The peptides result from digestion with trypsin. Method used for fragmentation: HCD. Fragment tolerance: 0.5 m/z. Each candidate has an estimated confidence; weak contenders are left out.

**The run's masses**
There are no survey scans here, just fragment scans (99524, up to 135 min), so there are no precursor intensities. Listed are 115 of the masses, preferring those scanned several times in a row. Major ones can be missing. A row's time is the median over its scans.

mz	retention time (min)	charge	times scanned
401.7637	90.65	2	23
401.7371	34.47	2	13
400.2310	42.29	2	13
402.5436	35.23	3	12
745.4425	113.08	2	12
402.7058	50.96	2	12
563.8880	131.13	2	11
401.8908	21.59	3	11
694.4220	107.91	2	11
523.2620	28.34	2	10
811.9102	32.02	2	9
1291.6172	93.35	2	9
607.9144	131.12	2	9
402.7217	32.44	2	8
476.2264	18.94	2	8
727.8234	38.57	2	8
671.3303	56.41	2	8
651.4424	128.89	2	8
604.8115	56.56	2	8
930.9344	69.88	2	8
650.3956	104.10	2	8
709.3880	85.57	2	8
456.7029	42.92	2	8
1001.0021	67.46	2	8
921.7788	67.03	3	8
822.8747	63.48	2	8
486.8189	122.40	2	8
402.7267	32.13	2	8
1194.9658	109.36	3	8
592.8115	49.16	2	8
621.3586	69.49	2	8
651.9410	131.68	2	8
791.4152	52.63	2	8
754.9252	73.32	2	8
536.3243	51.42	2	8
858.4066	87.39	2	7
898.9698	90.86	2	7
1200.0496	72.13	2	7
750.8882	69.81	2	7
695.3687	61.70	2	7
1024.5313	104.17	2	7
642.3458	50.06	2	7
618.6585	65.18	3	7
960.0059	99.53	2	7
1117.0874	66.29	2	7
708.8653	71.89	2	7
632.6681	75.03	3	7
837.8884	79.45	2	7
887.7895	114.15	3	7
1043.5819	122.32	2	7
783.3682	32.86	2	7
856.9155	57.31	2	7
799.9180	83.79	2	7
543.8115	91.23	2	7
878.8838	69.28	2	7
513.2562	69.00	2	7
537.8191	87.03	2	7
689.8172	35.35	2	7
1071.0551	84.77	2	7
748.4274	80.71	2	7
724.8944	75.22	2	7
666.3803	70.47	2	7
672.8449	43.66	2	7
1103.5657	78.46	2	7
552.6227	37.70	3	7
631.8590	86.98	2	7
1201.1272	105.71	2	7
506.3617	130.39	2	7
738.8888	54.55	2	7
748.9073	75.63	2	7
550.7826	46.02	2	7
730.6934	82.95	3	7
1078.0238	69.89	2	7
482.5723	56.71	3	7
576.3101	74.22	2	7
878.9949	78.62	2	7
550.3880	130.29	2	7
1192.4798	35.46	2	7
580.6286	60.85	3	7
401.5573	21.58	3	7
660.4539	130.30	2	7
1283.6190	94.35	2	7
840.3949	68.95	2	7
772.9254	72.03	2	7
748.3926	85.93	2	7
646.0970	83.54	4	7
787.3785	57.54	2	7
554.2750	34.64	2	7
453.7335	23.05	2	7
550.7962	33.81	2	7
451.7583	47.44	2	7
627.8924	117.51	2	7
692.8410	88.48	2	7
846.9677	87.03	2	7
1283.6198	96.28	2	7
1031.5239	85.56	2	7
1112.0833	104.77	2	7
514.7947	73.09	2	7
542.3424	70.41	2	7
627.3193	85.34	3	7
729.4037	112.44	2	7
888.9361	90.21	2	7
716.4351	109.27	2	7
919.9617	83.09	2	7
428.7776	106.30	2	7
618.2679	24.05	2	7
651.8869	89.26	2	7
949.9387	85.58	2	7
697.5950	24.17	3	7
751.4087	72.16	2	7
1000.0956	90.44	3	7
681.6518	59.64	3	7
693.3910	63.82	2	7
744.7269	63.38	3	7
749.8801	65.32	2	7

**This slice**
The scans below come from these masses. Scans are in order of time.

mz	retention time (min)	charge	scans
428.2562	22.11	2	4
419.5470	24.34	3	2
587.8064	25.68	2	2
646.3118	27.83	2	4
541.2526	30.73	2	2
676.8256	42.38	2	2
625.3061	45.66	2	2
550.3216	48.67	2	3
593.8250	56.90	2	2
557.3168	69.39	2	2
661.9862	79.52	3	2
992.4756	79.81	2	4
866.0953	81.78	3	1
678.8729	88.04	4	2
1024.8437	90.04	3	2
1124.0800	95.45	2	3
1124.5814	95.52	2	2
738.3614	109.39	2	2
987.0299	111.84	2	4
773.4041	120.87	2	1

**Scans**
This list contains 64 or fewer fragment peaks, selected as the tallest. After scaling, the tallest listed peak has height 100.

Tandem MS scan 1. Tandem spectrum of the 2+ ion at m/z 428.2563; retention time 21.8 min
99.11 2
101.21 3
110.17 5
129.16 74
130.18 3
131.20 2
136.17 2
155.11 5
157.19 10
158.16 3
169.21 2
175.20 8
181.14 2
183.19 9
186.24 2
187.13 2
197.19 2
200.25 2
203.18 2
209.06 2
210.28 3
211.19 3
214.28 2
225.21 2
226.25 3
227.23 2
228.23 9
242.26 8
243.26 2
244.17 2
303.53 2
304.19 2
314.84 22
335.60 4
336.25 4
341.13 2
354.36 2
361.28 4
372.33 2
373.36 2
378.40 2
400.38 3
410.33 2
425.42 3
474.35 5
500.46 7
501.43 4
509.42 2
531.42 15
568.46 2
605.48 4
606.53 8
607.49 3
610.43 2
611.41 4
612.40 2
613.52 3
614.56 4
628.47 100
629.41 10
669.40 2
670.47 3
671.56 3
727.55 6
Call: KVPGIGER
Confidence in the match: firm, 99%
Peak assignments:
mz,ion
175.20,y1
361.28,y3
474.35,y4
531.42,y5
628.47,y6
314.84,y6^2+
727.55,y7
228.23,b2
157.19,y1-H2O
611.41,y6-NH3
210.28,b2-H2O
101.21,a1
612.40,y6-NH3 iso1
629.41,y6 iso1

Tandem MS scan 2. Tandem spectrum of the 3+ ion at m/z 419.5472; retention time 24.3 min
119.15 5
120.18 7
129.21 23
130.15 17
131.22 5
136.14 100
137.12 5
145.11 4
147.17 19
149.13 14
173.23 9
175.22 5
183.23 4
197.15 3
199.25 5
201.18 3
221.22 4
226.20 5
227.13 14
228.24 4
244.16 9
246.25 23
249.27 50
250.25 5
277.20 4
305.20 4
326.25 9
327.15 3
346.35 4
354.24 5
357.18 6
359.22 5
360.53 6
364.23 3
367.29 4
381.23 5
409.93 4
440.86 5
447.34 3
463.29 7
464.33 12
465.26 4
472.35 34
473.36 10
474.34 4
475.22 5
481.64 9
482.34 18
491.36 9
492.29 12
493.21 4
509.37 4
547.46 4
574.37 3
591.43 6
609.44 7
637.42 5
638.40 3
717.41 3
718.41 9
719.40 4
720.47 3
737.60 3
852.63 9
Call: YIQDQHPEVK
Confidence in the match: firm, 98%
Peak assignments:
mz,ion
147.17,y1
246.25,y2
472.35,y4
609.44,y5
305.20,y5^2+
737.60,y6
277.20,b2
129.21,y1-H2O
591.43,y5-H2O
249.27,a2
492.29,a4
136.14,imm(Y)
473.36,y4 iso1

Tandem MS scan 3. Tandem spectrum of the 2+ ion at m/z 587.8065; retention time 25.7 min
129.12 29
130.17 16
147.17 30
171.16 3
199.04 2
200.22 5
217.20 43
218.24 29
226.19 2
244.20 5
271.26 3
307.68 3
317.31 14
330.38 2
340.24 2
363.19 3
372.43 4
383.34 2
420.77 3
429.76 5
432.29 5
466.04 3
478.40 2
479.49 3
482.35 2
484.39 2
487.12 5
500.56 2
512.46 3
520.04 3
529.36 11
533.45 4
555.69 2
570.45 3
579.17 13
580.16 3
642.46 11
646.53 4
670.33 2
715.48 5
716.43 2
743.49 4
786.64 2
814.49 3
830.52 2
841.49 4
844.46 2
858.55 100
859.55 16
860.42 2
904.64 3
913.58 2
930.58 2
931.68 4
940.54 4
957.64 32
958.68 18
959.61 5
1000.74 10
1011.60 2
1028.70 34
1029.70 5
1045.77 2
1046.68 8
Call: NREEITDVAK
Confidence in the match: firm, 99%
Peak assignments:
mz,ion
147.17,y1
218.24,y2
317.31,y3
432.29,y4
533.45,y5
646.53,y6
904.64,y8
271.26,b2
529.36,b4
642.46,b5
743.49,b6
858.55,b7
957.64,b8
1028.70,b9
129.12,y1-H2O
200.22,y2-H2O
383.34,b3-NH3
512.46,b4-NH3
841.49,b7-NH3
940.54,b8-NH3
1011.60,b9-NH3
715.48,a6
830.52,a7
579.17,precursor-H2O^2+
859.55,b7 iso1
958.68,b8 iso1
1029.70,b9 iso1

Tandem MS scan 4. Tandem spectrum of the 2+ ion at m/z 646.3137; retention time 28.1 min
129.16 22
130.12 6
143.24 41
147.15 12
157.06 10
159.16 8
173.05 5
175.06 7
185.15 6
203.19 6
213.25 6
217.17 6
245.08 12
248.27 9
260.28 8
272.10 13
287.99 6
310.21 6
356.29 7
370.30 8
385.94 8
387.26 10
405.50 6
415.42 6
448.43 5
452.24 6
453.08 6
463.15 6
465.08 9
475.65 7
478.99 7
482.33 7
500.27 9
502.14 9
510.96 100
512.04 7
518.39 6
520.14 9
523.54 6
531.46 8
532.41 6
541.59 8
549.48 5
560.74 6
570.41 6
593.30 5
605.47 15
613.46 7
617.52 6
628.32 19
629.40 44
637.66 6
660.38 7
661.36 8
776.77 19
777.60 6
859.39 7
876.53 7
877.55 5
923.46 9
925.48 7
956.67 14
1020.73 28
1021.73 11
Call: AAEPM[+15.9949]EGTQLTK
Confidence in the match: firm, 99%
Peak assignments:
mz,ion
147.15,y1
248.27,y2
923.46,y8
1020.73,y9
510.96,y9^2+
143.24,b2
272.10,b3
129.16,y1-H2O
502.14,y9-H2O^2+
1021.73,y9 iso1

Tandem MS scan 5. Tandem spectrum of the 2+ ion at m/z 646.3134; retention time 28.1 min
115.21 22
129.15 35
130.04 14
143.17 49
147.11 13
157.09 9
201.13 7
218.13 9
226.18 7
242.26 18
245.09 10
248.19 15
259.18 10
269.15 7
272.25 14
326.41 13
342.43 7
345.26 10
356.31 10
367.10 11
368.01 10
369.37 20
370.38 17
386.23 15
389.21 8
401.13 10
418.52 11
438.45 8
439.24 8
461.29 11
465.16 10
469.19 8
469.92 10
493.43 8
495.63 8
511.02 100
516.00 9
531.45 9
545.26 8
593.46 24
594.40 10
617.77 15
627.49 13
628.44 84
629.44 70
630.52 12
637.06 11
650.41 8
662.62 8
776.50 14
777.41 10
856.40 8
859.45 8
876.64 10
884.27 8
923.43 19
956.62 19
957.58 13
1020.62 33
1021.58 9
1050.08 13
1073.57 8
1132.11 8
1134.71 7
Same precursor as scan 4 and at about the same time. Shared peaks include that scan's b2, b3, y1, y2, y8, y9 and y9^2+.
Call: AAEPM[+15.9949]EGTQLTK
Confidence in the match: firm, 99%
Peak assignments:
mz,ion
147.11,y1
248.19,y2
776.50,y7
923.43,y8
1020.62,y9
511.02,y9^2+
143.17,b2
272.25,b3
369.37,b4
129.15,y1-H2O
115.21,a2
1021.58,y9 iso1

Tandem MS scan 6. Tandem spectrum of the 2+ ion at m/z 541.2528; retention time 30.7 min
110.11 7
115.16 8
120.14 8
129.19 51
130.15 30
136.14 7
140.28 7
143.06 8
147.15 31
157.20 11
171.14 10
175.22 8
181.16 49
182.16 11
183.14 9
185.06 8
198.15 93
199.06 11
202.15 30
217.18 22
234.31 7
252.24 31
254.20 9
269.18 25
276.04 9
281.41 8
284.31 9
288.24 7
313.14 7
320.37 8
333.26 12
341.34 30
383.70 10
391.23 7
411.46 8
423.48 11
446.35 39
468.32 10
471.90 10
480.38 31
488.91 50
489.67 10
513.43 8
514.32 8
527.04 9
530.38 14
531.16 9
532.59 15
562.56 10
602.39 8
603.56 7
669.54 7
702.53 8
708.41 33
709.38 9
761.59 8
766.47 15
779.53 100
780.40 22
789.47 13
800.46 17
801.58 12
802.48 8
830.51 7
Call: no confident match

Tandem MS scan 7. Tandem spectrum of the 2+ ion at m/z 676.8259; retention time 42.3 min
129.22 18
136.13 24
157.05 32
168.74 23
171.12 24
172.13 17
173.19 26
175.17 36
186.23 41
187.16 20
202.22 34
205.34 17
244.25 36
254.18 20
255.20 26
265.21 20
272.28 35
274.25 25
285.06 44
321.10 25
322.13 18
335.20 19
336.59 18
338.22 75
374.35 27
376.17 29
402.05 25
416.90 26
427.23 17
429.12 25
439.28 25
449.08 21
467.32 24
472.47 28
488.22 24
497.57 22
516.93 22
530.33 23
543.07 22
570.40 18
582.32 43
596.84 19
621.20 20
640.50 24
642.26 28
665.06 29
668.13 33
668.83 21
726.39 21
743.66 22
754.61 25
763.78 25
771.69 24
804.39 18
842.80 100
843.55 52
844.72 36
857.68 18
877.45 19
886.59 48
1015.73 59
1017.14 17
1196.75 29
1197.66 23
Call: RGELLSDDEYR
Confidence in the match: firm, 99%
Peak assignments:
mz,ion
175.17,y1
338.22,y2
467.32,y3
582.32,y4
570.40,y9^2+
1196.75,y10
771.69,b7
886.59,b8
1015.73,b9
439.28,b4-NH3
129.22,a1
186.23,a2
668.13,precursor-H2O^2+
136.13,imm(Y)
1197.66,y10 iso1

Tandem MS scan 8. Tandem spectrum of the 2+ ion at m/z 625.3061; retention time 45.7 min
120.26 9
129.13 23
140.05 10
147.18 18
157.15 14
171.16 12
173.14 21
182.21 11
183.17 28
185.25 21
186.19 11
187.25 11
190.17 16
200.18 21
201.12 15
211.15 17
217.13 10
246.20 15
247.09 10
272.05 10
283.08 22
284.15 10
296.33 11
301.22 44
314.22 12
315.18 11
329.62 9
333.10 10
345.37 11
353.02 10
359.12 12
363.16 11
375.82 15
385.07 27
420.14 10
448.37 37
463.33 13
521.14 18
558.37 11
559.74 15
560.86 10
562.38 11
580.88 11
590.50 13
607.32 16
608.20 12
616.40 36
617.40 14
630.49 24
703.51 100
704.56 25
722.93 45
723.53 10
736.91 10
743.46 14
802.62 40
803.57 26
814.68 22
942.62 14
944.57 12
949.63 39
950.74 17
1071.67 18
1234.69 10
Call: DGQFVSGPESVK
Confidence in the match: firm, 99%
Peak assignments:
mz,ion
147.18,y1
246.20,y2
703.51,y7
802.62,y8
949.63,y9
173.14,b2
301.22,b3
448.37,b4
129.13,y1-H2O
120.26,imm(F)
704.56,y7 iso1
803.57,y8 iso1
950.74,y9 iso1

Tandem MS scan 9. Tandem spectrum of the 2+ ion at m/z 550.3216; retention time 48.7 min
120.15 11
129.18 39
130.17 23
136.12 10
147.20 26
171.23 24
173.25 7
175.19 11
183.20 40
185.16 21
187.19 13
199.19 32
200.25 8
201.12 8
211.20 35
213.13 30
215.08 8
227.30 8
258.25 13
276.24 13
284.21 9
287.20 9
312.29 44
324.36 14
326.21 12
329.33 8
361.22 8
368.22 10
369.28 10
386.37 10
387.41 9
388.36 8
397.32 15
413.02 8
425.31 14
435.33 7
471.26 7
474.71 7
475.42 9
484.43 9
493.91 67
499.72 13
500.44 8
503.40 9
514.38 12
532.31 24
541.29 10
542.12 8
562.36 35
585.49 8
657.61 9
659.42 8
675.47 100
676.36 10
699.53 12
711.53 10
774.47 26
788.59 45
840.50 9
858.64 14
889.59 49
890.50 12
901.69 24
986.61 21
Call: TPLIISGAAEK
Confidence in the match: firm, 99%
Peak assignments:
mz,ion
147.20,y1
276.24,y2
475.42,y5
562.36,y6
675.47,y7
788.59,y8
901.69,y9
199.19,b2
312.29,b3
425.31,b4
129.18,y1-H2O
258.25,y2-H2O
171.23,a2
284.21,a3
397.32,a4
541.29,precursor-H2O^2+
676.36,y7 iso1

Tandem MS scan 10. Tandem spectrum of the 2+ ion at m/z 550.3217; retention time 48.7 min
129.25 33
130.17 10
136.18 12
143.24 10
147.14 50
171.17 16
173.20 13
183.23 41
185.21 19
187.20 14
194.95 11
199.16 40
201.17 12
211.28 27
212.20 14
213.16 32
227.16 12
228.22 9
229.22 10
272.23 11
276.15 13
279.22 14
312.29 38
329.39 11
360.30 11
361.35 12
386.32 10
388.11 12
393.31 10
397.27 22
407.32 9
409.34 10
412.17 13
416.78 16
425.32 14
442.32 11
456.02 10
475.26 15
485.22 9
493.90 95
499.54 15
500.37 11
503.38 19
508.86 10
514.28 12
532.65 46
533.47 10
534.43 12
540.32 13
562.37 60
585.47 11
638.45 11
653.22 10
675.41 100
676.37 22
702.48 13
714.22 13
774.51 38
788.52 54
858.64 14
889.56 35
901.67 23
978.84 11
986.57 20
Same precursor as scan 9 and at about the same time. Shared peaks include that scan's b4, y1, y2, y5, y6, y7, y8 and y9.
Call: TPLIISGAAEK
Confidence in the match: firm, 99%
Peak assignments:
mz,ion
147.14,y1
276.15,y2
475.26,y5
562.37,y6
675.41,y7
788.52,y8
901.67,y9
199.16,b2
312.29,b3
425.32,b4
129.25,y1-H2O
407.32,b4-H2O
171.17,a2
397.27,a4
676.37,y7 iso1

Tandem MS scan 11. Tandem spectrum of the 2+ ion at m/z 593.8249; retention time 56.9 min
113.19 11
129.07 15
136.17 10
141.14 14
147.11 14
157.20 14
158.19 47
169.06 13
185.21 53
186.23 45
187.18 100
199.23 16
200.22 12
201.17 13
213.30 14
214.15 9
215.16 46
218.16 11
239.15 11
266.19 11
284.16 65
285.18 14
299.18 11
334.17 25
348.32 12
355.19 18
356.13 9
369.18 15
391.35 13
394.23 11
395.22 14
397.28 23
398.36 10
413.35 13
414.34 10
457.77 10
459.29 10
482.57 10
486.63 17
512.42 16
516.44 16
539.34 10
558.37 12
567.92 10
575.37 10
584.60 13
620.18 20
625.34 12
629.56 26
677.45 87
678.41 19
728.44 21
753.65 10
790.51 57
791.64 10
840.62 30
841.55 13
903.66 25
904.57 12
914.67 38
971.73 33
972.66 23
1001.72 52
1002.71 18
Call: NASGEVINALAK
Confidence in the match: firm, 99%
Peak assignments:
mz,ion
147.11,y1
218.16,y2
516.44,y5
629.56,y6
728.44,y7
914.67,y9
1001.72,y10
459.29,b5
558.37,b6
840.62,y8-NH3
158.19,a2
841.55,y8-NH3 iso1
1002.71,y10 iso1

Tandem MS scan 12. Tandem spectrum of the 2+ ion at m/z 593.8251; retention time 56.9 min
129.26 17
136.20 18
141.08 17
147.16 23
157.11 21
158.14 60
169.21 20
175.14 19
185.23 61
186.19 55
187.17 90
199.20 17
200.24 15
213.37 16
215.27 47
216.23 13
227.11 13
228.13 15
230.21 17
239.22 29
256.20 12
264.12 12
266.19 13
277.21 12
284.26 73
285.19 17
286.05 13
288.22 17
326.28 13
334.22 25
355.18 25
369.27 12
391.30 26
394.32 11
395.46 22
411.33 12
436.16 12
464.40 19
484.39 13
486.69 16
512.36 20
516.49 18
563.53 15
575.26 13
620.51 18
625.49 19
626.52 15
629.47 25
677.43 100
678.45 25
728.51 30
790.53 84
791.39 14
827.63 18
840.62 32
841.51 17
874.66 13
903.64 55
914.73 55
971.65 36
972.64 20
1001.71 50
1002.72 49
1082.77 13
The same precursor as scan 11 and at about the same time. The peaks in common include that scan's y1, y5, y6, y7, y9 and y10.
Call: NASGEVINALAK
Confidence in the match: firm, 99%
Peak assignments:
mz,ion
147.16,y1
516.49,y5
629.47,y6
728.51,y7
914.73,y9
1001.71,y10
129.26,y1-H2O
169.21,b2-NH3
256.20,b3-NH3
158.14,a2

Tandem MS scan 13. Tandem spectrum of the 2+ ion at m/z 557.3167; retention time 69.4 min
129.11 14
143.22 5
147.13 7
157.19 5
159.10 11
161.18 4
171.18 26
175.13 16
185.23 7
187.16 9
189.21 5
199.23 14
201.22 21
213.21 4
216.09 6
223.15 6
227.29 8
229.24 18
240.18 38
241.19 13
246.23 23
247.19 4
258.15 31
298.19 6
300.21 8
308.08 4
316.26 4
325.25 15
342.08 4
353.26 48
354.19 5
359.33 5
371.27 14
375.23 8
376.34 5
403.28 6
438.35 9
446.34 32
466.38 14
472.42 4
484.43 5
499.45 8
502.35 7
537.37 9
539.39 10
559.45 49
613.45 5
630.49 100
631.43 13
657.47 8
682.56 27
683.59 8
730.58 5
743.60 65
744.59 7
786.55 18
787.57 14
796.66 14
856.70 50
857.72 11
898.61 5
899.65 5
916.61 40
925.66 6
Call: EQLLALAEAR
Confidence in the match: firm, 99%
Peak assignments:
mz,ion
175.13,y1
246.23,y2
375.23,y3
446.34,y4
559.45,y5
630.49,y6
743.60,y7
856.70,y8
258.15,b2
371.27,b3
484.43,b4
157.19,y1-H2O
229.24,y2-NH3
613.45,y6-NH3
240.18,b2-H2O
353.26,b3-H2O
466.38,b4-H2O
537.37,b5-H2O
631.43,y6 iso1
744.59,y7 iso1
857.72,y8 iso1

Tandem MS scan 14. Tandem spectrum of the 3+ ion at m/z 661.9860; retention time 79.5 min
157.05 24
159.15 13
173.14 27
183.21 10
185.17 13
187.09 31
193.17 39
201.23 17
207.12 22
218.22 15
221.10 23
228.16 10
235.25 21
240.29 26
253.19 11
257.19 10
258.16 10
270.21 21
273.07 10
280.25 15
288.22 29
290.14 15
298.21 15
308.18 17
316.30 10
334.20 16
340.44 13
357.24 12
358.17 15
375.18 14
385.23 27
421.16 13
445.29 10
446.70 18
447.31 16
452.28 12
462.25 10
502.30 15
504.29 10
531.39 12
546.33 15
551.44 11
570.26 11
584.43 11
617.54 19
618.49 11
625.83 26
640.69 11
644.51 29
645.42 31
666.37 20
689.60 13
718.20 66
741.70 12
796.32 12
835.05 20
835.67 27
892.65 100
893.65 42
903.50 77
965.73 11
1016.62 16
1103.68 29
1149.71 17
Call: EWSFGEVEKPETINYR
Confidence in the match: good, 90%
Peak assignments:
mz,ion
452.28,y3
666.37,y5
892.65,y7
1149.71,y9
689.60,y11^2+
718.20,y12^2+
835.05,y14^2+
316.30,b2
298.21,b2-H2O
385.23,b3-H2O
288.22,a2
375.18,a3
159.15,imm(W)
893.65,y7 iso1

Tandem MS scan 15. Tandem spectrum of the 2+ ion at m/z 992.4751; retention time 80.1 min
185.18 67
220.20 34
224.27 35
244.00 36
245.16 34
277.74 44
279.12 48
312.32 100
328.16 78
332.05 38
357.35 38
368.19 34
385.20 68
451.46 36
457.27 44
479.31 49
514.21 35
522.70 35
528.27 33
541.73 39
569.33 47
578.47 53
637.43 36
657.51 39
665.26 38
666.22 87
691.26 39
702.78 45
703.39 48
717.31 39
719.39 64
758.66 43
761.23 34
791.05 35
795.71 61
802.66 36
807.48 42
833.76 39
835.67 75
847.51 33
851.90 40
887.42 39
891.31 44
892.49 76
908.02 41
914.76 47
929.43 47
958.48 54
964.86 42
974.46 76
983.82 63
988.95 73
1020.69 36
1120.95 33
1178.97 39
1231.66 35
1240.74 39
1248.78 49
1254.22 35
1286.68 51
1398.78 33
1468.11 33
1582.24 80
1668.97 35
Call: EWSFGEVEKPETINYR
Confidence in the match: firm, 99%
Peak assignments:
mz,ion
795.71,y6
892.49,y7
1020.69,y8
1248.78,y10
1582.24,y13
1668.97,y14
835.67,b7
983.82,precursor-H2O^2+

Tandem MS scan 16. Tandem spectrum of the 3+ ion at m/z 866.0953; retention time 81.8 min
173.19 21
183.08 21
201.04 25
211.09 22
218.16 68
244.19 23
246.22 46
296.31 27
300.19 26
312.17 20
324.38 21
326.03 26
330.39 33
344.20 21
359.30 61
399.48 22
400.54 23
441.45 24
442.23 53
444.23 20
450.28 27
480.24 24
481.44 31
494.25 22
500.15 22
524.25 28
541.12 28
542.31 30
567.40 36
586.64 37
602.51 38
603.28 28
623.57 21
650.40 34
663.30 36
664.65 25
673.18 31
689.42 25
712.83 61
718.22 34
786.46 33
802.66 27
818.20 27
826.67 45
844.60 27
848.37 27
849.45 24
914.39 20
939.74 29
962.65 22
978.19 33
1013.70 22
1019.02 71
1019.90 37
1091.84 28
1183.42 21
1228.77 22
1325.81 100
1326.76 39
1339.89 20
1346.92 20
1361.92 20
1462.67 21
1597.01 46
Call: no peptide assigned

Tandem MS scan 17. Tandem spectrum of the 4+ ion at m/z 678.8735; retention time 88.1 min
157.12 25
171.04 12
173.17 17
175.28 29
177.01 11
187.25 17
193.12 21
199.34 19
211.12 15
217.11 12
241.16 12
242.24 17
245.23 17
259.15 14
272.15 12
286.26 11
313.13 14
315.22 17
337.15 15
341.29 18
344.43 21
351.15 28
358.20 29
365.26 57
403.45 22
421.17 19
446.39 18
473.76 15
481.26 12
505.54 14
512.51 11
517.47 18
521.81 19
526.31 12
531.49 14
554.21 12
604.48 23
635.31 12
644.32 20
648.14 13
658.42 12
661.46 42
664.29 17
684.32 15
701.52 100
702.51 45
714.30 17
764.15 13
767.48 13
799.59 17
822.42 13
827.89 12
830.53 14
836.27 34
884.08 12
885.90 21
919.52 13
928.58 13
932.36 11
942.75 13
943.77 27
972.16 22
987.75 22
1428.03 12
Call: LTIPHPETNKPVVPFVIEPSAGVDR
Confidence in the match: good, 90%
Peak assignments:
mz,ion
175.28,y1
446.39,y4
517.47,y5
604.48,y6
701.52,y7
830.53,y8
943.77,y9
644.32,y12^2+
714.30,b13^2+
836.27,b15^2+
885.90,b16^2+
187.25,a2
702.51,y7 iso1

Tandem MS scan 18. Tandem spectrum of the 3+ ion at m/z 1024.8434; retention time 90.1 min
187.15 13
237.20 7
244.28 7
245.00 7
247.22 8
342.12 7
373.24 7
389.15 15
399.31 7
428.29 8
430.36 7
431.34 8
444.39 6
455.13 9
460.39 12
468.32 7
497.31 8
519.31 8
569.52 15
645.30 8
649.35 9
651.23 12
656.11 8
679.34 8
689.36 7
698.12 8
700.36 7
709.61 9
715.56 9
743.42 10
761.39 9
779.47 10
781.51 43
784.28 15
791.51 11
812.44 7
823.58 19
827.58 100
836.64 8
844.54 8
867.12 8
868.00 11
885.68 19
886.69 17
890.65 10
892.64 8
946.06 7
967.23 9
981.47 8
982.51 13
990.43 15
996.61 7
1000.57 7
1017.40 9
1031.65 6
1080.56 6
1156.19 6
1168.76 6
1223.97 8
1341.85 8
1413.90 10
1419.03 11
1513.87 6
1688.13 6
Call: TLAGEDGAVSVIGAVSPAGGDM[+15.9949]SEPVTQATLR
Confidence in the match: good, 90%
Peak assignments:
mz,ion
389.15,y3
460.39,y4
689.36,y6
885.68,y8
823.58,y16^2+
867.12,y17^2+
715.56,b8
1000.57,b11
996.61,y9-H2O
982.51,b11-H2O
187.15,a2
444.39,a5

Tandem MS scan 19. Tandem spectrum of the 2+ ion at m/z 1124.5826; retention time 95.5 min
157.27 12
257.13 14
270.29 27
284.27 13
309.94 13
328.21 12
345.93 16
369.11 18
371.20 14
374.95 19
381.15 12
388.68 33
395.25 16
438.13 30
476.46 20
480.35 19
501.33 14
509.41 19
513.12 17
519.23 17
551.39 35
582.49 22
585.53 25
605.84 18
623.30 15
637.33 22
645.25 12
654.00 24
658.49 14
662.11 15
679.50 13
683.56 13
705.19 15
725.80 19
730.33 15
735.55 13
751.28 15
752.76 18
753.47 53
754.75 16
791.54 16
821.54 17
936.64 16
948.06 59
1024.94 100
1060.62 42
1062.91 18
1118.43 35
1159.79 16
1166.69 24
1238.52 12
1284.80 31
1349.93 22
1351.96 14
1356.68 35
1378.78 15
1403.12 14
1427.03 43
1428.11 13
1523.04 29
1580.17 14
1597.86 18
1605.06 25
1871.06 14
Call: no confident match

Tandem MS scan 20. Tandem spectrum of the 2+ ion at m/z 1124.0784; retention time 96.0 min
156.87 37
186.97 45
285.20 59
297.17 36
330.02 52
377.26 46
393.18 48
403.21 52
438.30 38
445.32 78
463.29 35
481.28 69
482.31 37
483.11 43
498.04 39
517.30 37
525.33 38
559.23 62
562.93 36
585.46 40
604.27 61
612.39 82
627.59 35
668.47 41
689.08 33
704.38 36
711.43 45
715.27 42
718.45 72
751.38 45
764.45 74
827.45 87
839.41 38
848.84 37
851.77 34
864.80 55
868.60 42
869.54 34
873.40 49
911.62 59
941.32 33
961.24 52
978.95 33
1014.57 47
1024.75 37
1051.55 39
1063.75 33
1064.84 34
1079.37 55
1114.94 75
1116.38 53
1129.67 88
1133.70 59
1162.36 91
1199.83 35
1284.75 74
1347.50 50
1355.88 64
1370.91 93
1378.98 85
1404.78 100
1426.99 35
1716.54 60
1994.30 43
Call: GAAPGPGEAIAAGLFVDAPQAGPGR
Confidence in the match: good, 90%
Peak assignments:
mz,ion
585.46,y6
868.60,y9
1284.75,y13
1355.88,y14
1426.99,y15
1024.75,y22^2+
297.17,b4
1133.70,b14

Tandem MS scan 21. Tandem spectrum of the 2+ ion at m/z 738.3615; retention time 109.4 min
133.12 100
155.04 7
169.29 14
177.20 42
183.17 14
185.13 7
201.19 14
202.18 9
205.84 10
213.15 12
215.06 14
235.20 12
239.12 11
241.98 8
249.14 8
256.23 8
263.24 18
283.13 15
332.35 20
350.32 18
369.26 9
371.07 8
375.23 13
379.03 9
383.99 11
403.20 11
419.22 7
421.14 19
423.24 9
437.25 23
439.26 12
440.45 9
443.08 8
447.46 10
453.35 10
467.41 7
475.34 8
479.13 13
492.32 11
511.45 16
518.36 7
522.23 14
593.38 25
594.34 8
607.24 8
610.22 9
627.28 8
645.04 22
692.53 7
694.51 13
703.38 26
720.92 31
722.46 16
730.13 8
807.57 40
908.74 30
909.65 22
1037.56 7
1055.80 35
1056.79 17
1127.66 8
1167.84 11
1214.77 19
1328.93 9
Call: FDSAFTDVTGLFR
Confidence in the match: firm, 99%
Peak assignments:
mz,ion
492.32,y4
593.38,y5
692.53,y6
807.57,y7
908.74,y8
1055.80,y9
1328.93,y12
263.24,b2
350.32,b3
421.14,b4
475.34,y4-NH3
1037.56,y9-H2O
332.35,b3-H2O
403.20,b4-H2O
235.20,a2
594.34,y5 iso1
909.65,y8 iso1
1056.79,y9 iso1

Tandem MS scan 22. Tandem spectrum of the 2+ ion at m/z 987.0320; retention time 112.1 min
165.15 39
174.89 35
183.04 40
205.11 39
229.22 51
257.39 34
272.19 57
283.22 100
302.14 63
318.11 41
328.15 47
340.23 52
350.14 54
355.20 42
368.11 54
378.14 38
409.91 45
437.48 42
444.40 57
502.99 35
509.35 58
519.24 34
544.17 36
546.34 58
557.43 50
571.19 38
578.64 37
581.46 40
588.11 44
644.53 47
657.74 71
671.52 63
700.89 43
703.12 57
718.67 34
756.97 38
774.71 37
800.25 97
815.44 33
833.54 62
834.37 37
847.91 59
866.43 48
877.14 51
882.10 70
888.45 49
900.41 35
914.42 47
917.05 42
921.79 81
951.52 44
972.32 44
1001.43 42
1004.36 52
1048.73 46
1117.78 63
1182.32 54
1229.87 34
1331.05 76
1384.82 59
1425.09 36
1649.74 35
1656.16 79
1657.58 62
Call: M[+15.9949]GLPEVTLGLLPGFAGTQR
Confidence in the match: good, 90%
Peak assignments:
mz,ion
833.54,y8
1229.87,y12
1331.05,y13
1656.16,y16
205.11,b2
834.37,y8 iso1

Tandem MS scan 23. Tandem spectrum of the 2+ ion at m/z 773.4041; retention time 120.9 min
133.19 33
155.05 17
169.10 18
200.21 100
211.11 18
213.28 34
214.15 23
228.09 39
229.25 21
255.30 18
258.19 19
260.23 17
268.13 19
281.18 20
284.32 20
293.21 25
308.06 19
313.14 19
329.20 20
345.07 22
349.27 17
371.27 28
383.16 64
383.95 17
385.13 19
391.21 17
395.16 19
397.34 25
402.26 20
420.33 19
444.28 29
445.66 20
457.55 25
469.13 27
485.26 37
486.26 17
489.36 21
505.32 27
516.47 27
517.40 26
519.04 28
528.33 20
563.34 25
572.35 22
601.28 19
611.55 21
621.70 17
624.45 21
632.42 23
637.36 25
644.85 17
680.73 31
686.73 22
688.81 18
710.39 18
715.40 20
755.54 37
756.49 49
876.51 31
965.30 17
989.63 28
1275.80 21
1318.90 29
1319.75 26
Call: NITDLLEDLVESGK
Confidence in the match: firm, 99%
Peak assignments:
mz,ion
420.33,y4
632.42,y6
876.51,y8
989.63,y9
1318.90,y12
228.09,b2
329.20,b3
444.28,b4
402.26,y4-H2O
211.11,b2-NH3
200.21,a2
1319.75,y12 iso1

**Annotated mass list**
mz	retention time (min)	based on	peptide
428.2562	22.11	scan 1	KVPGIGER
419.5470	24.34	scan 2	YIQDQHPEVK
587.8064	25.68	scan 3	NREEITDVAK
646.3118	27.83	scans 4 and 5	AAEPM[+15.9949]EGTQLTK
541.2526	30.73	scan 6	unlabelled
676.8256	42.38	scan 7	RGELLSDDEYR
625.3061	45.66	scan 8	DGQFVSGPESVK
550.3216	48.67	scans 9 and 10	TPLIISGAAEK
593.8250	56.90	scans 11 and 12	NASGEVINALAK
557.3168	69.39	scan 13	EQLLALAEAR
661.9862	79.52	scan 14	EWSFGEVEKPETINYR
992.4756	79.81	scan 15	EWSFGEVEKPETINYR
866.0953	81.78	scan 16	unlabelled
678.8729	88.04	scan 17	LTIPHPETNKPVVPFVIEPSAGVDR
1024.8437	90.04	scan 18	TLAGEDGAVSVIGAVSPAGGDM[+15.9949]SEPVTQATLR
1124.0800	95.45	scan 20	GAAPGPGEAIAAGLFVDAPQAGPGR
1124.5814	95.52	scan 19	unlabelled
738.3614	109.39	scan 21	FDSAFTDVTGLFR
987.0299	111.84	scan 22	M[+15.9949]GLPEVTLGLLPGFAGTQR
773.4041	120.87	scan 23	NITDLLEDLVESGK